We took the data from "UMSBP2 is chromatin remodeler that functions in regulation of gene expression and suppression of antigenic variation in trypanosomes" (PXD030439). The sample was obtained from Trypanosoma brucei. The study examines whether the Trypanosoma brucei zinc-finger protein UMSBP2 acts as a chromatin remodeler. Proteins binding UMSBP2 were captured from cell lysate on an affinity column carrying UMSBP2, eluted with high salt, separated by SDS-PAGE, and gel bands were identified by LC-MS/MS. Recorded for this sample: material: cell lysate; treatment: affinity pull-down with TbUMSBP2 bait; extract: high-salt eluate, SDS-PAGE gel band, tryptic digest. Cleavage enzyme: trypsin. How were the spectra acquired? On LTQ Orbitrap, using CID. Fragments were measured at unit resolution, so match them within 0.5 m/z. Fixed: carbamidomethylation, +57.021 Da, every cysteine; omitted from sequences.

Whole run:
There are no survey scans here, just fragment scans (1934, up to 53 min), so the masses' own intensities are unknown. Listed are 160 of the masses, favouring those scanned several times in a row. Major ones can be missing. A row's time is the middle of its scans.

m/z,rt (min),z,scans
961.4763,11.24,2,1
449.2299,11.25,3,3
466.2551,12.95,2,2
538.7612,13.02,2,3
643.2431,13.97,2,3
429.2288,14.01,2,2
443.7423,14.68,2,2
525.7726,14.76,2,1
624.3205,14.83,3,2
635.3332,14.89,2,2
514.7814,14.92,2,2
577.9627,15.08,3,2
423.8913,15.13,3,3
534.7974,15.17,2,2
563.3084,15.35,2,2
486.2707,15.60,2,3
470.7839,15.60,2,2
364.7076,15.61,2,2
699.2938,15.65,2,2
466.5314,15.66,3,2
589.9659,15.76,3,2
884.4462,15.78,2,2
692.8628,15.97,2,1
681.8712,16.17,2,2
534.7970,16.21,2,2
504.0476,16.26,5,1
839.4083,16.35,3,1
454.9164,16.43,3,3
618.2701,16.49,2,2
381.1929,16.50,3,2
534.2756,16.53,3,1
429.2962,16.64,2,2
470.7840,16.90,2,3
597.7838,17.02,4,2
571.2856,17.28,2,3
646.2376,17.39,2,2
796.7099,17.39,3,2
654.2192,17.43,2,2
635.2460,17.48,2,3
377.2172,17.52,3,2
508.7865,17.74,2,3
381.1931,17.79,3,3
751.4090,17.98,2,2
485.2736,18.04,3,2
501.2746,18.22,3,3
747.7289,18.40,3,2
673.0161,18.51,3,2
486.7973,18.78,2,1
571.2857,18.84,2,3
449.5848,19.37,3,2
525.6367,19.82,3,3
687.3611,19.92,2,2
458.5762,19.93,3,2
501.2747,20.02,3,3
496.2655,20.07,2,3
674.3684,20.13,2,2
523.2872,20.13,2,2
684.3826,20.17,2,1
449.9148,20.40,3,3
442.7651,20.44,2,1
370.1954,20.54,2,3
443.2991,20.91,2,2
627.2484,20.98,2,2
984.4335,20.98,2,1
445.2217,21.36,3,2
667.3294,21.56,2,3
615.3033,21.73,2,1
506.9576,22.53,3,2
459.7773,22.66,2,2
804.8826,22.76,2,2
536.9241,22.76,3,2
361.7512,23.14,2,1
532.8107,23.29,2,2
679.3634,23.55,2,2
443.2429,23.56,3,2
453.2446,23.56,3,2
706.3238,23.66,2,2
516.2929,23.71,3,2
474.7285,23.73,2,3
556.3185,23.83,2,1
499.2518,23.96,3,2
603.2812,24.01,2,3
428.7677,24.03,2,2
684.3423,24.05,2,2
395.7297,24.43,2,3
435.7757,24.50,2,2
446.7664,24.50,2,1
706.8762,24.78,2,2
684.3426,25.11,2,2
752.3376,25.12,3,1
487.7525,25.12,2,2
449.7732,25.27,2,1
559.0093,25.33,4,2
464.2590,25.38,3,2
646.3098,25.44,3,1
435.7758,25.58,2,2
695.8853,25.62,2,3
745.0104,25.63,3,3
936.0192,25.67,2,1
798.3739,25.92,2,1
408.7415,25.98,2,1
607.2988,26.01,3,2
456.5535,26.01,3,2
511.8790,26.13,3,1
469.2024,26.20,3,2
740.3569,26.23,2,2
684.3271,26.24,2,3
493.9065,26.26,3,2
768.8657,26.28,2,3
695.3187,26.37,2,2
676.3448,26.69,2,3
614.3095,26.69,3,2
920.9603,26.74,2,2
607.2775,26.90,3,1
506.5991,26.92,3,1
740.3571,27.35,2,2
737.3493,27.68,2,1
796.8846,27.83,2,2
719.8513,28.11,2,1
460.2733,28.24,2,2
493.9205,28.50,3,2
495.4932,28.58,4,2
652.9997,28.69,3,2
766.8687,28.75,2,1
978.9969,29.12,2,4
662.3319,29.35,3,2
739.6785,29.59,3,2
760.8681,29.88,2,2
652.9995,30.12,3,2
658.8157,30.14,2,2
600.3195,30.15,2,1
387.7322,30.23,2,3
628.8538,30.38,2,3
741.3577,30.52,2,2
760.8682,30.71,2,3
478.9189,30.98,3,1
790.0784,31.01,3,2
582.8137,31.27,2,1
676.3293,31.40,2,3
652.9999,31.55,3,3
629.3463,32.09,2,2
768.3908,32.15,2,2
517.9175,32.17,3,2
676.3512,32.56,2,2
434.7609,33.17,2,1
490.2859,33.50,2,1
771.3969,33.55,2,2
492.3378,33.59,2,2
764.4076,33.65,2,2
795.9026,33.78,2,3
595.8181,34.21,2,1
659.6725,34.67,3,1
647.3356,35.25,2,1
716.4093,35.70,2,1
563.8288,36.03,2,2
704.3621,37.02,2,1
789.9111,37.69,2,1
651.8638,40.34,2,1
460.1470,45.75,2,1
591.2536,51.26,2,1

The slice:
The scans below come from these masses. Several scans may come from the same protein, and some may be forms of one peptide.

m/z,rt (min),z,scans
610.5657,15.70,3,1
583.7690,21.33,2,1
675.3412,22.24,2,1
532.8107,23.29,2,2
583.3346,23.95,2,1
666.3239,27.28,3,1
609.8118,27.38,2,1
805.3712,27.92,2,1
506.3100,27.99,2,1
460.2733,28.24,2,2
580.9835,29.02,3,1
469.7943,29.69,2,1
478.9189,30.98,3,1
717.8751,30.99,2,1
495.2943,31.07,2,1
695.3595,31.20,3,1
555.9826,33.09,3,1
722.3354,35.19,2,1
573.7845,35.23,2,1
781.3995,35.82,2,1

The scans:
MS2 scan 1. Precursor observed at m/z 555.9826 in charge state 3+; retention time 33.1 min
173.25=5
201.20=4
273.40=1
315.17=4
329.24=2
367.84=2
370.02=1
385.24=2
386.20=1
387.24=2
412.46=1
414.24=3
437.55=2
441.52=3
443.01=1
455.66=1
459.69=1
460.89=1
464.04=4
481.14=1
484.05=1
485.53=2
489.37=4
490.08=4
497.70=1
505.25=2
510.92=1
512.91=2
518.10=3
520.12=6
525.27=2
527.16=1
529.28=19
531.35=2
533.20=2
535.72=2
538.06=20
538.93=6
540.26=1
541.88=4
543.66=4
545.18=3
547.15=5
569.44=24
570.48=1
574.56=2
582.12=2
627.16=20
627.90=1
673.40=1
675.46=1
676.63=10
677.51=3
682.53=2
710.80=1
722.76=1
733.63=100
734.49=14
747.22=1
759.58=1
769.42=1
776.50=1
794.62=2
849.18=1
Likeliest peptide: SINVDPRDPVSVLVR
Chance of being right: 99%
Annotation:
mz,ion
387.24,y3 +LVR
569.44,y10 2+
627.16,y11 2+ +D
676.63,y12 2+ +V
733.63,y13 2+ +N
201.20,b2 +SI
315.17,b3 +N
414.24,b4 +V
529.28,b5 +D
173.25,a2

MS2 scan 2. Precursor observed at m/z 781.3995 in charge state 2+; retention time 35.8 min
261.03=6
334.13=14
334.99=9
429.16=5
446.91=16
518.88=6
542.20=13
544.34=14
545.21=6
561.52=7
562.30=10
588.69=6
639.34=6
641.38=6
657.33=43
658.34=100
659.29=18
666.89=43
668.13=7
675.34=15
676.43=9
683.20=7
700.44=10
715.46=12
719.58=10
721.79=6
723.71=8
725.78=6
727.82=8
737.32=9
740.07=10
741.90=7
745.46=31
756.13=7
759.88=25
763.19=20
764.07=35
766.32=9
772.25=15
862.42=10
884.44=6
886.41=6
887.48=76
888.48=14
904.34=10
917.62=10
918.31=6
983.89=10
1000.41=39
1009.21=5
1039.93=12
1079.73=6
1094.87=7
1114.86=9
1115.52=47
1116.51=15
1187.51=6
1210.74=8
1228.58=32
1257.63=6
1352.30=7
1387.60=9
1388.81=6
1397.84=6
Likeliest peptide: SFVLDINDPEGSLR
Chance of being right: 99%
Annotation:
mz,ion
658.34,y6
887.48,y8 +ND
1000.41,y9 +I
1115.52,y10 +D
1228.58,y11 +L
334.13,b3 +SFV
562.30,b5 +LD
675.34,b6 +I
904.34,b8 +ND
1187.51,b11 +PEG
1387.60,b13 +SL
641.38,y6-NH3
429.16,b4-H2O
657.33,b6-H2O
886.41,b8-H2O
1257.63,b12-NH3
544.34,b5-H2O or y5-NH3
659.29,y6 isotope
888.48,y8 isotope
1116.51,y10 isotope

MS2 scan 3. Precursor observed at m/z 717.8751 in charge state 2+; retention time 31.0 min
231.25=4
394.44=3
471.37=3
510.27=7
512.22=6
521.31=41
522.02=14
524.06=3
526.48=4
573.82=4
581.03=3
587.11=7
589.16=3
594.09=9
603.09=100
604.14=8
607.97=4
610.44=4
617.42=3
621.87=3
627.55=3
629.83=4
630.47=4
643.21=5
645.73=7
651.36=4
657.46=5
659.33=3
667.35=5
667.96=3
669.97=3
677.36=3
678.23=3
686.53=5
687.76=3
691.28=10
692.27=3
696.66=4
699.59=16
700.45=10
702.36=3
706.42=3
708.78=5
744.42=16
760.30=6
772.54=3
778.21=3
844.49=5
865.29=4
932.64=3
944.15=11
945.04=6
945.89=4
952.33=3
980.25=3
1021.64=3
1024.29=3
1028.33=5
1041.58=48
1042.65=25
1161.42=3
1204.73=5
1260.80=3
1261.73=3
Likeliest peptide: TEYPSLSFHVVR
Chance of being right: 99%
Annotation:
mz,ion
510.27,y4
657.46,y5 +F
744.42,y6 +S
1041.58,y9 +PSL
521.31,y9 2+
1204.73,y10 +Y
603.09,y10 2+
667.35,y11 2+ +E
691.28,b6
594.09,y10-H2O 2+
760.30,b7-H2O
692.27,b6 isotope
1042.65,y9 isotope

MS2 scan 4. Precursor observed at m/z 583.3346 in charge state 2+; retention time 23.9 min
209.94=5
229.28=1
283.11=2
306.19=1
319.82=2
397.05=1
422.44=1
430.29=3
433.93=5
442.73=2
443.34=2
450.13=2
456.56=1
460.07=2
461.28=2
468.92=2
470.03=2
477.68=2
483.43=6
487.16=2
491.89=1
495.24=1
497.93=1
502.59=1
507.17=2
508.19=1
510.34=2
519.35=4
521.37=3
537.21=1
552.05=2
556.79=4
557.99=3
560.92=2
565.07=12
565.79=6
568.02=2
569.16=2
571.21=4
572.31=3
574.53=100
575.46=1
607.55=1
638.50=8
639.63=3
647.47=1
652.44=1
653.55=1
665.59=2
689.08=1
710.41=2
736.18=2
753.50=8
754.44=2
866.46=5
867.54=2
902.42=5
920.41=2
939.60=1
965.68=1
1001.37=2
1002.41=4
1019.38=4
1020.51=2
Likeliest peptide: EAVLDHAALVK
Chance of being right: 99%
Annotation:
mz,ion
430.29,y4
638.50,y6 +HA
753.50,y7 +D
866.46,y8 +L
433.93,y8 2+
920.41,b9
902.42,b9-H2O
1001.37,b10-H2O
574.53,parent-H2O 2+
639.63,y6 isotope
754.44,y7 isotope
867.54,y8 isotope

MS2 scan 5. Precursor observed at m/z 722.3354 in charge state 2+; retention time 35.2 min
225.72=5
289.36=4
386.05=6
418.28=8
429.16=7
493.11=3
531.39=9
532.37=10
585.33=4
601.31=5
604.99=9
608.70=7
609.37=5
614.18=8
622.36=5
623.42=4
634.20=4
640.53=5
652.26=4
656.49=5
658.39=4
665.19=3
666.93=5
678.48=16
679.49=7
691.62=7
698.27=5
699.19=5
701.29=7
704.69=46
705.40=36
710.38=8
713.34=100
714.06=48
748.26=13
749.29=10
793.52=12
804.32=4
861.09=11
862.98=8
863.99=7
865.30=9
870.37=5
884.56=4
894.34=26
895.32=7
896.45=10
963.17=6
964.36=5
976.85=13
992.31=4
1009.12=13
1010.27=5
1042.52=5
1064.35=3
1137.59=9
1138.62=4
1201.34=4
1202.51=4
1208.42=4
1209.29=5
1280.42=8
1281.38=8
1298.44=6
Likeliest peptide: QNCFTDFIEAAK
Chance of being right: 99%
Annotation:
mz,ion
289.36,y3 +AAK
418.28,y4 +E
531.39,y5 +I
678.48,y6 +F
793.52,y7 +D
894.34,y8 +T
601.31,y10 2+ +CF
658.39,y11 2+ +N
532.37,b4-H2O
634.20,b5-NH3
748.26,b6-H2O
896.45,b7-NH3
1137.59,b9-H2O
713.34,parent-H2O 2+
679.49,y6 isotope

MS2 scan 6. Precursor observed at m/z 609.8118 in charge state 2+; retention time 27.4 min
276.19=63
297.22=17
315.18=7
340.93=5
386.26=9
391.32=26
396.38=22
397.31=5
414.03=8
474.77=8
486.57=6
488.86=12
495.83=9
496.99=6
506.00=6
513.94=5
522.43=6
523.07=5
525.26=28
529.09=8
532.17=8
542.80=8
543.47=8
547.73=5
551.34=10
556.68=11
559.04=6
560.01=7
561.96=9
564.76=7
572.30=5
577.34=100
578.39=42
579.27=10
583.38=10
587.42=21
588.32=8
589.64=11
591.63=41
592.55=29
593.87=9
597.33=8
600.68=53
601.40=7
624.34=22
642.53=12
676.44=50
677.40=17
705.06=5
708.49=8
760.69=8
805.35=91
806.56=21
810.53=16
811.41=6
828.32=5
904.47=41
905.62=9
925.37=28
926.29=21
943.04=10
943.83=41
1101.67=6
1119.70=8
Likeliest peptide: VGGTVEVWDTR
Chance of being right: 99%
Annotation:
mz,ion
276.19,y2 +TR
391.32,y3 +D
577.34,y4 +W
676.44,y5 +V
805.35,y6 +E
904.47,y7 +V
1119.70,y10 +GGT
315.18,b4
543.47,b6 +VE
642.53,b7 +V
828.32,b8 +W
1101.67,y10-H2O
297.22,b4-H2O
396.38,b5-H2O
525.26,b6-H2O
624.34,b7-H2O
810.53,b8-H2O
925.37,b9-H2O
600.68,parent-H2O 2+
397.31,b5-H2O isotope
578.39,y4 isotope
677.40,y5 isotope
811.41,b8-H2O isotope
905.62,y7 isotope
926.29,b9-H2O isotope

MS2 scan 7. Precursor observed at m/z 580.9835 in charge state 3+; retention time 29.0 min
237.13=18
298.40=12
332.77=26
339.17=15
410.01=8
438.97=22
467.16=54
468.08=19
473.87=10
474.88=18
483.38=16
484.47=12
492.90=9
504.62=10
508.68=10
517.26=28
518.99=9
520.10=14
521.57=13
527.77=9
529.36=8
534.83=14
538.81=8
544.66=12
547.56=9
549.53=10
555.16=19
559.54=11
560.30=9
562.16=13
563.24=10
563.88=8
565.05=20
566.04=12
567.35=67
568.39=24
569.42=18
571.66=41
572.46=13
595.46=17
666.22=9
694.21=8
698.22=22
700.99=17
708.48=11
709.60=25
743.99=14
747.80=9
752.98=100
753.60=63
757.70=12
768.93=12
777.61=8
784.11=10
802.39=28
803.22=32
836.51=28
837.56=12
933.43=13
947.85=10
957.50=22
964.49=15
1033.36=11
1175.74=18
Likeliest peptide: HVSSGVPIQQLPWHR
Chance of being right: 99%
Annotation:
mz,ion
595.46,y4
298.40,y4 2+
708.48,y5 +L
836.51,y6 +Q
964.49,y7 +Q
666.22,y11 2+
709.60,y12 2+ +S
752.98,y13 2+ +S
802.39,y14 2+ +V
237.13,b2 +HV
567.35,b6
332.77,b7 2+ +P
777.61,b8 +I
784.11,b14 2+
529.36,y14-H2O 3+
565.05,b11-H2O 2+
568.39,b6 isotope
837.56,y6 isotope

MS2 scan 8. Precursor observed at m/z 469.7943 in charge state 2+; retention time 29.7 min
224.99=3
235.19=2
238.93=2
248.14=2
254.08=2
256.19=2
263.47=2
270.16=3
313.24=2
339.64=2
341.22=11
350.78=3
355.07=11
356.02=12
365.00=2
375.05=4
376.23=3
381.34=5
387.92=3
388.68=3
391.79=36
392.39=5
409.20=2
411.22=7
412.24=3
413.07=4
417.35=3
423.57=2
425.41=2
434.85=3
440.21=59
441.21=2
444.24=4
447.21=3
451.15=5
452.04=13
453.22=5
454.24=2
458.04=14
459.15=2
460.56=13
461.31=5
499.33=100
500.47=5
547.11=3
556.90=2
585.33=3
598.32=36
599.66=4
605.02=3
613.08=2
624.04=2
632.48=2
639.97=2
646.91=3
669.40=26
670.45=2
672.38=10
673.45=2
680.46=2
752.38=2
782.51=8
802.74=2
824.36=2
Likeliest peptide: GVLAVPNIR
Chance of being right: 99%
Annotation:
mz,ion
499.33,y4
598.32,y5 +V
669.40,y6 +A
782.51,y7 +L
391.79,y7 2+
341.22,b4
440.21,b5 +V
313.24,a4
460.56,parent-H2O 2+
441.21,b5 isotope
500.47,y4 isotope
670.45,y6 isotope

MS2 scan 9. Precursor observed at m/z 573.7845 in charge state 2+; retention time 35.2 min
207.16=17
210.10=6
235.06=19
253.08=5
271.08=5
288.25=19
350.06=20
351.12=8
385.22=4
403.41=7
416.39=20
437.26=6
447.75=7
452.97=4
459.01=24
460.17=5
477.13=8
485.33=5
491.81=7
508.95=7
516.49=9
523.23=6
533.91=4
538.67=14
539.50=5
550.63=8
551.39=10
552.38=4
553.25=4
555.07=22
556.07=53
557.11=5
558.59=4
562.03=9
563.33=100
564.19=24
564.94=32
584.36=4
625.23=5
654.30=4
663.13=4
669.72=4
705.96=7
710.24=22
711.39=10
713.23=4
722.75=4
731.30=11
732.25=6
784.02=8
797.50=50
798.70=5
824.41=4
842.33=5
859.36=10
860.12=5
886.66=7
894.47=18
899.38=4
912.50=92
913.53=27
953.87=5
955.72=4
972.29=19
Likeliest peptide: AYDSFFQLR
Chance of being right: 99%
Annotation:
mz,ion
288.25,y2 +LR
416.39,y3 +Q
563.33,y4 +F
797.50,y6 +SF
912.50,y7 +D
235.06,b2 +AY
350.06,b3 +D
437.26,b4 +S
584.36,b5 +F
731.30,b6 +F
859.36,b7 +Q
271.08,y2-NH3
894.47,y7-H2O
713.23,b6-H2O
842.33,b7-NH3
207.16,a2
564.94,parent-H2O 2+
564.19,y4 isotope
732.25,b6 isotope
913.53,y7 isotope

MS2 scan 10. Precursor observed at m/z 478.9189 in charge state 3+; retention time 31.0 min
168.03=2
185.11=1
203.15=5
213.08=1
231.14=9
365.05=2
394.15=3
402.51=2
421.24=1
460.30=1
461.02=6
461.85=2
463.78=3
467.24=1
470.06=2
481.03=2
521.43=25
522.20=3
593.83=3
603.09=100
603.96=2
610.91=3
Likeliest peptide: TEYPSLSFHVVR
Chance of being right: 60%
Competing matches: anything else [40%]
Annotation:
mz,ion
521.43,y9 2+
603.09,y10 2+ +Y
402.51,y10 3+
231.14,b2 +TE
394.15,b3 +Y
593.83,y10-H2O 2+
203.15,a2

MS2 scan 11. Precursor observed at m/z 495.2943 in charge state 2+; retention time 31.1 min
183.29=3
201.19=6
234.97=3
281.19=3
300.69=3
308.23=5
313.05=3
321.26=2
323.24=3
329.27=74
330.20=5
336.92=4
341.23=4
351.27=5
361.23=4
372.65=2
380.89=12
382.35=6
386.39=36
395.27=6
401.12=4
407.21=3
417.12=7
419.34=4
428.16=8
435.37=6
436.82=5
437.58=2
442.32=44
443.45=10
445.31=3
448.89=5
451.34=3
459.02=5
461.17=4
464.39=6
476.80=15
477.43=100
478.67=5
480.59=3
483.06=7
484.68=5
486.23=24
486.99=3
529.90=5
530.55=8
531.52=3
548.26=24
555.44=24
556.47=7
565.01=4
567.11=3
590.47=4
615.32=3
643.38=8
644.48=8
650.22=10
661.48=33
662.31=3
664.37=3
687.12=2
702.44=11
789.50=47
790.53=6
Likeliest peptide: VTSFLLPGR
Chance of being right: 99%
Annotation:
mz,ion
329.27,y3 +PGR
442.32,y4 +L
555.44,y5 +L
702.44,y6 +F
789.50,y7 +S
201.19,b2 +VT
435.37,b4 +SF
548.26,b5 +L
661.48,b6 +L
386.39,y7-H2O 2+
643.38,b6-H2O
486.23,parent-H2O 2+
443.45,y4 isotope
556.47,y5 isotope
662.31,b6 isotope
790.53,y7 isotope

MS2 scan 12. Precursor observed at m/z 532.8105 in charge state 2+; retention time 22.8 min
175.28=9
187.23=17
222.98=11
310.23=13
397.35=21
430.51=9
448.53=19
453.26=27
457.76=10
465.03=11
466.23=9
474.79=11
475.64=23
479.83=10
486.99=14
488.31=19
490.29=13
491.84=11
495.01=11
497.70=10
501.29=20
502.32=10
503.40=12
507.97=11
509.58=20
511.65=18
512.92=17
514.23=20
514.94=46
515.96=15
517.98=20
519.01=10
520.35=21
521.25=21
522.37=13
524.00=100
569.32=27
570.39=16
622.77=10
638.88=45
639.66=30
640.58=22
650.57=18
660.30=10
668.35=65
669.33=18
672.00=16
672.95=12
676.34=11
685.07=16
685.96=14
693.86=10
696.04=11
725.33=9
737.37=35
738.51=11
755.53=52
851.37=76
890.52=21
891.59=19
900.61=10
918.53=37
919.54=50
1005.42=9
Likeliest peptide: RGEILVSYK
Chance of being right: 98%
Annotation:
mz,ion
310.23,y2 +YK
397.35,y3 +S
851.37,y7
569.32,b5
668.35,b6 +V
755.53,b7 +S
918.53,b8 +Y
737.37,b7-H2O
890.52,y8-H2O or a8
524.00,parent-H2O 2+
669.33,b6 isotope
738.51,b7-H2O isotope

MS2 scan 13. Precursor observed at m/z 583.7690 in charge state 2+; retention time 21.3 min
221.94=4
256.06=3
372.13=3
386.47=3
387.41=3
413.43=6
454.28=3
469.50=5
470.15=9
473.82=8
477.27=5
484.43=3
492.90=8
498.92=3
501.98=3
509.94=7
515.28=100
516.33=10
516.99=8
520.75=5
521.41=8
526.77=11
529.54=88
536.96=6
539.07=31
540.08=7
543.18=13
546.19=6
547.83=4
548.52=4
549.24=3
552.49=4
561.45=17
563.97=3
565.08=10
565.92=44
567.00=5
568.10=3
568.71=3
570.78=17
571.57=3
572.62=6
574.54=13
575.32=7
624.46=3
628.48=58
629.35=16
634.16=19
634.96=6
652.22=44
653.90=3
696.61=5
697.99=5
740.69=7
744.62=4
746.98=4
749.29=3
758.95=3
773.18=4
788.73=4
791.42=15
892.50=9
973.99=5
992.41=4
Likeliest peptide: GGCTYLPQDR
Chance of being right: 99%
Annotation:
mz,ion
515.28,y4
628.48,y5 +L
791.42,y6 +Y
892.50,y7 +T
526.77,y8 2+ +C
539.07,b5
652.22,b6 +L
749.29,b7 +P
992.41,b9 +QD
634.16,b6-H2O
574.54,parent-H2O 2+
516.33,y4 isotope
540.08,b5 isotope
629.35,y5 isotope
634.96,b6-H2O isotope

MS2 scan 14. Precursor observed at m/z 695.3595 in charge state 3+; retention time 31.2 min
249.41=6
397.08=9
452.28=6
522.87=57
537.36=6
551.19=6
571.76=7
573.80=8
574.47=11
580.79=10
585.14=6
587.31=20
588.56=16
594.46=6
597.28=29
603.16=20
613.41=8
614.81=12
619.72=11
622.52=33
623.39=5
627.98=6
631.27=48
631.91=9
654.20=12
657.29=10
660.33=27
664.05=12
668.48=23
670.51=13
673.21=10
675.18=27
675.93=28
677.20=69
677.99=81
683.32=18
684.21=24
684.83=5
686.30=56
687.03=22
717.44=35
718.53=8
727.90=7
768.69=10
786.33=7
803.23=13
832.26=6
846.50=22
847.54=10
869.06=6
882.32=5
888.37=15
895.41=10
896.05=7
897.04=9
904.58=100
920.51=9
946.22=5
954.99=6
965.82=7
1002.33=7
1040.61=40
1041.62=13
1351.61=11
Likeliest peptide: YIAALQHENPTEGGPFLAR
Chance of being right: 90%
Annotation:
mz,ion
717.44,y7
846.50,y8 +E
522.87,y10 2+ +PT
869.06,y16 2+
904.58,y17 2+ +A
1040.61,b9
619.72,b11 2+ +PT
684.21,b12 2+ +E
895.41,y17-H2O 2+
660.33,y6 or b6
718.53,y7 isotope
847.54,y8 isotope
1041.62,b9 isotope

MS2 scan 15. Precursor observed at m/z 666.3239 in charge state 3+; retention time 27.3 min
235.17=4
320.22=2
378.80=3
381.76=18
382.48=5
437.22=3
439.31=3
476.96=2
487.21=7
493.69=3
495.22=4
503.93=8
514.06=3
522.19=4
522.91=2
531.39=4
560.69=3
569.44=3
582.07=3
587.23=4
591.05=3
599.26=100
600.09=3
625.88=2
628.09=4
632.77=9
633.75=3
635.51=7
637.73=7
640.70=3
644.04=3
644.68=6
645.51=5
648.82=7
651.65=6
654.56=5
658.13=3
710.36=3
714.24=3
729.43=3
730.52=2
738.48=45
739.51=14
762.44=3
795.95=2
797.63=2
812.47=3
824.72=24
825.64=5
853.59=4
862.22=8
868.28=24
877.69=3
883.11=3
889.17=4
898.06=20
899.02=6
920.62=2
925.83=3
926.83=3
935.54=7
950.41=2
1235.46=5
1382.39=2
Likeliest peptide: SDFGDPDKEEDFKVLQK
Chance of being right: 99%
Annotation:
mz,ion
762.44,y6
381.76,y6 2+
632.77,y10 2+
738.48,y12 2+ +PD
795.95,y13 2+ +D
824.72,y14 2+ +G
898.06,y15 2+ +F
599.26,y15 3+
522.19,b5
862.22,b8 +PDK
560.69,b10 2+ +EE
1235.46,b11 +D
1382.39,b12 +F
925.83,b16 2+

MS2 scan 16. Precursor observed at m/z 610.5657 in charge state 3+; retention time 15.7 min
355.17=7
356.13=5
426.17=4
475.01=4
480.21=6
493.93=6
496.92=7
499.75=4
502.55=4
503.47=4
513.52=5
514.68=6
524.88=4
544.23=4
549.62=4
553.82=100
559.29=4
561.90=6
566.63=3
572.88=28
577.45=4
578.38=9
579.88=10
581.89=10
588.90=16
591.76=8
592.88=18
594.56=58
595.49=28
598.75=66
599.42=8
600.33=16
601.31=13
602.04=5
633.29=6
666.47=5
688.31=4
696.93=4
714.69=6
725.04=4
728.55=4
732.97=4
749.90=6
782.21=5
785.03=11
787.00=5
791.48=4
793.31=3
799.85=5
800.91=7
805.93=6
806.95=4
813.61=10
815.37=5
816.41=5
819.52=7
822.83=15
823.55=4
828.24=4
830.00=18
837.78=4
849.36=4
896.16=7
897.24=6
Likeliest peptide: no confident match

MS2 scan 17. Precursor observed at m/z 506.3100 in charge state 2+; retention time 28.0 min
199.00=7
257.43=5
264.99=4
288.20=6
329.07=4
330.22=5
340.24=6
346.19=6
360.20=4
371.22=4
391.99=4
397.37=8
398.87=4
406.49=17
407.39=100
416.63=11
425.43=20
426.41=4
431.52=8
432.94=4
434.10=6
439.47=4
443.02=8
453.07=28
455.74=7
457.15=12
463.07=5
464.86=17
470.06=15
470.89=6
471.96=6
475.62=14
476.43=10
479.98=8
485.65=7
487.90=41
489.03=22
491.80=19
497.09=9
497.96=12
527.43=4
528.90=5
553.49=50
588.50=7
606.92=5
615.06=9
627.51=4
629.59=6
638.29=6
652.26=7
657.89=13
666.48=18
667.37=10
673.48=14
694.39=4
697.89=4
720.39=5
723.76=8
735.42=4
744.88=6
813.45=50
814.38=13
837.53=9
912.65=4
Likeliest peptide: VVFLQHLR
Chance of being right: 99%
Annotation:
mz,ion
288.20,y2 +LR
425.43,y3 +H
553.49,y4 +Q
666.48,y5 +L
813.45,y6 +F
912.65,y7 +V
457.15,y7 2+
346.19,b3 +VVF
837.53,b7
407.39,y6 2+ or y3-H2O
426.41,y3 isotope
667.37,y5 isotope
814.38,y6 isotope

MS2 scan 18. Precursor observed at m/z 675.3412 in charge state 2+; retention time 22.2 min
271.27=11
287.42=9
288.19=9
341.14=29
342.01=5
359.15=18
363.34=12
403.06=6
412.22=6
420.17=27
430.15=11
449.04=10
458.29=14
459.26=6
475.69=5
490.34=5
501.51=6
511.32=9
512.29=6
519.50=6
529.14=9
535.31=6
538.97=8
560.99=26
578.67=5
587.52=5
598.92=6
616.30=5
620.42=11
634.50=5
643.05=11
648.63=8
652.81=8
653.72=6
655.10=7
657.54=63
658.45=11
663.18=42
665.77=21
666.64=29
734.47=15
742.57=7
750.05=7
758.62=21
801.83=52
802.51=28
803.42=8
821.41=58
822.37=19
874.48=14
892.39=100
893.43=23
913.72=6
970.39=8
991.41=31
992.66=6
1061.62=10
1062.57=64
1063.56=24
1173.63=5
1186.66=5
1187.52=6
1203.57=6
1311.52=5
Likeliest peptide: WTAVASNTVGSEK
Chance of being right: 99%
Annotation:
mz,ion
363.34,y3 +SEK
420.17,y4 +G
519.50,y5 +V
620.42,y6 +T
734.47,y7 +N
821.41,y8 +S
892.39,y9 +A
991.41,y10 +V
1062.57,y11 +A
359.15,b3 +WTA
458.29,b4 +V
529.14,b5 +A
616.30,b6 +S
1203.57,b12
874.48,y9-H2O
341.14,b3-H2O
511.32,b5-H2O
970.39,b10-NH3
1186.66,b12-NH3
430.15,a4
666.64,parent-H2O 2+
822.37,y8 isotope
893.43,y9 isotope
1063.56,y11 isotope

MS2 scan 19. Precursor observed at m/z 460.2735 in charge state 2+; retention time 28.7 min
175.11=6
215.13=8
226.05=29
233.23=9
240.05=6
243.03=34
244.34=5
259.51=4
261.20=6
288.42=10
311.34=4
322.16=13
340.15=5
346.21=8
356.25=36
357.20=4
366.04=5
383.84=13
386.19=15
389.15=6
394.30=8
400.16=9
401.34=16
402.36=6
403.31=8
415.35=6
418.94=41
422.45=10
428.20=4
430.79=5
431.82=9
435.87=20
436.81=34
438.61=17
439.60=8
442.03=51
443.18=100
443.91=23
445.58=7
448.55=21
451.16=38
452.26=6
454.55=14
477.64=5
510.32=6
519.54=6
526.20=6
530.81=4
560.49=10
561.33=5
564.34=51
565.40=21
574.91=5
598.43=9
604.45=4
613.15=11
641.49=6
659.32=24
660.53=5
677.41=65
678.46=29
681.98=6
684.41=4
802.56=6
Likeliest peptide: NQLYILR
Chance of being right: 99%
Annotation:
mz,ion
175.11,y1 +R
288.42,y2 +L
401.34,y3 +I
564.34,y4 +Y
677.41,y5 +L
243.03,b2 +NQ
356.25,b3 +L
226.05,b2-NH3
215.13,a2
451.16,parent-H2O 2+
357.20,b3 isotope
402.36,y3 isotope
565.40,y4 isotope
678.46,y5 isotope

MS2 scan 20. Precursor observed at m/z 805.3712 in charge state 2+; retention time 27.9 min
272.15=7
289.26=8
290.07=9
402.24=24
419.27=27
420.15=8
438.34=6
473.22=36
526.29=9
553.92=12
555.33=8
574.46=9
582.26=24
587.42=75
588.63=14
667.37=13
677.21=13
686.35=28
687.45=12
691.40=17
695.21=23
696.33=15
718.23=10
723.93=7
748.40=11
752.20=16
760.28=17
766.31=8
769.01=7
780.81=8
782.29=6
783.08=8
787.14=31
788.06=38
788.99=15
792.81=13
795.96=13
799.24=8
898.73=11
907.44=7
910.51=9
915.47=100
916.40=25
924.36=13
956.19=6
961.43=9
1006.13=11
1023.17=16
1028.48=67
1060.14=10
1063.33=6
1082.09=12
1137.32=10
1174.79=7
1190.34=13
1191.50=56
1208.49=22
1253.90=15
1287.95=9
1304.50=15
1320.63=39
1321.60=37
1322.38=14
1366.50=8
Likeliest peptide: CEEYINDVNALNR
Chance of being right: 99%
Annotation:
mz,ion
289.26,y2 +NR
402.24,y3 +L
473.22,y4 +A
587.42,y5 +N
686.35,y6 +V
915.47,y8 +ND
1028.48,y9 +I
1191.50,y10 +Y
1320.63,y11 +E
290.07,b2 +CE
419.27,b3 +E
582.26,b4 +Y
695.21,b5 +I
924.36,b7 +ND
1137.32,b9 +VN
1208.49,b10 +A
677.21,b5-H2O
907.44,b7-NH3
1190.34,b10-H2O
1304.50,b11-NH3
667.37,a5
420.15,b3 isotope
687.45,y6 isotope
916.40,y8 isotope

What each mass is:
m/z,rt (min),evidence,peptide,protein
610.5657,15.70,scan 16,unlabelled,-
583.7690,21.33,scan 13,GGCTYLPQDR,Tb07.28B13.500
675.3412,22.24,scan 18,WTAVASNTVGSEK,Histone-binding protein RBBP4-like N-terminal domain-containing protein (Q386K4)
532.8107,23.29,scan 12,RGEILVSYK,Tb07.28B13.500
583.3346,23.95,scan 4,EAVLDHAALVK,Prolyl endopeptidase (Q38AG2)
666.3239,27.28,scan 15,SDFGDPDKEEDFKVLQK,Prolyl endopeptidase (Q38AG2)
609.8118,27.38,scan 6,VGGTVEVWDTR,Histone-binding protein RBBP4-like N-terminal domain-containing protein (Q386K4)
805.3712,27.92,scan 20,CEEYINDVNALNR,TB927.1.120
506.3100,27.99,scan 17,VVFLQHLR,Prolyl endopeptidase (Q38AG2)
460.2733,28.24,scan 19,NQLYILR,Histone-binding protein RBBP4-like N-terminal domain-containing protein (Q386K4)
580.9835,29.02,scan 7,HVSSGVPIQQLPWHR,Histone-binding protein RBBP4-like N-terminal domain-containing protein (Q386K4)
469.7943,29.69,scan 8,GVLAVPNIR,Prolyl endopeptidase (Q38AG2)
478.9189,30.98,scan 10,TEYPSLSFHVVR (uncertain),"Histone-binding protein RBBP4-like N-terminal domain-containing protein (Q386K4), if the peptide is right"
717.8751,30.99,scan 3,TEYPSLSFHVVR,Histone-binding protein RBBP4-like N-terminal domain-containing protein (Q386K4)
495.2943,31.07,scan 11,VTSFLLPGR,Prolyl endopeptidase (Q38AG2)
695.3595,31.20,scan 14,YIAALQHENPTEGGPFLAR,Prolyl endopeptidase (Q38AG2)
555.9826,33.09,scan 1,SINVDPRDPVSVLVR,Tb07.28B13.500
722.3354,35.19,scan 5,QNCFTDFIEAAK,Prolyl endopeptidase (Q38AG2)
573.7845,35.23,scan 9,AYDSFFQLR,Histone-binding protein RBBP4-like N-terminal domain-containing protein (Q386K4)
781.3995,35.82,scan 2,SFVLDINDPEGSLR,Prolyl endopeptidase (Q38AG2)

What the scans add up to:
- Scans 1, 12 and 13: 3 peptides of C2 domain-containing protein (Tb07.28B13.500, Q57WH0). These scans cover residues 139-153, 336-345 and 562-570 of its 1241 residues.
- Scans 2, 4, 5, 8, 11, 14, 15 and 17: 8 peptides of Prolyl endopeptidase (Tb10.6k15.2520, Q38AG2). These scans cover residues 333-343, 394-416, 484-500, 519-530, 592-608 and 643-661 of its 698 residues.
- Scans 3, 6, 7, 9, 18 and 19: 6 peptides of Histone-binding protein RBBP4-like N-terminal domain-containing protein (Tb11.02.0570, Q386K4). These scans cover residues 150-170, 202-208, 367-379, 402-412 and 459-473 of its 576 residues. Scan 10 may belong here too.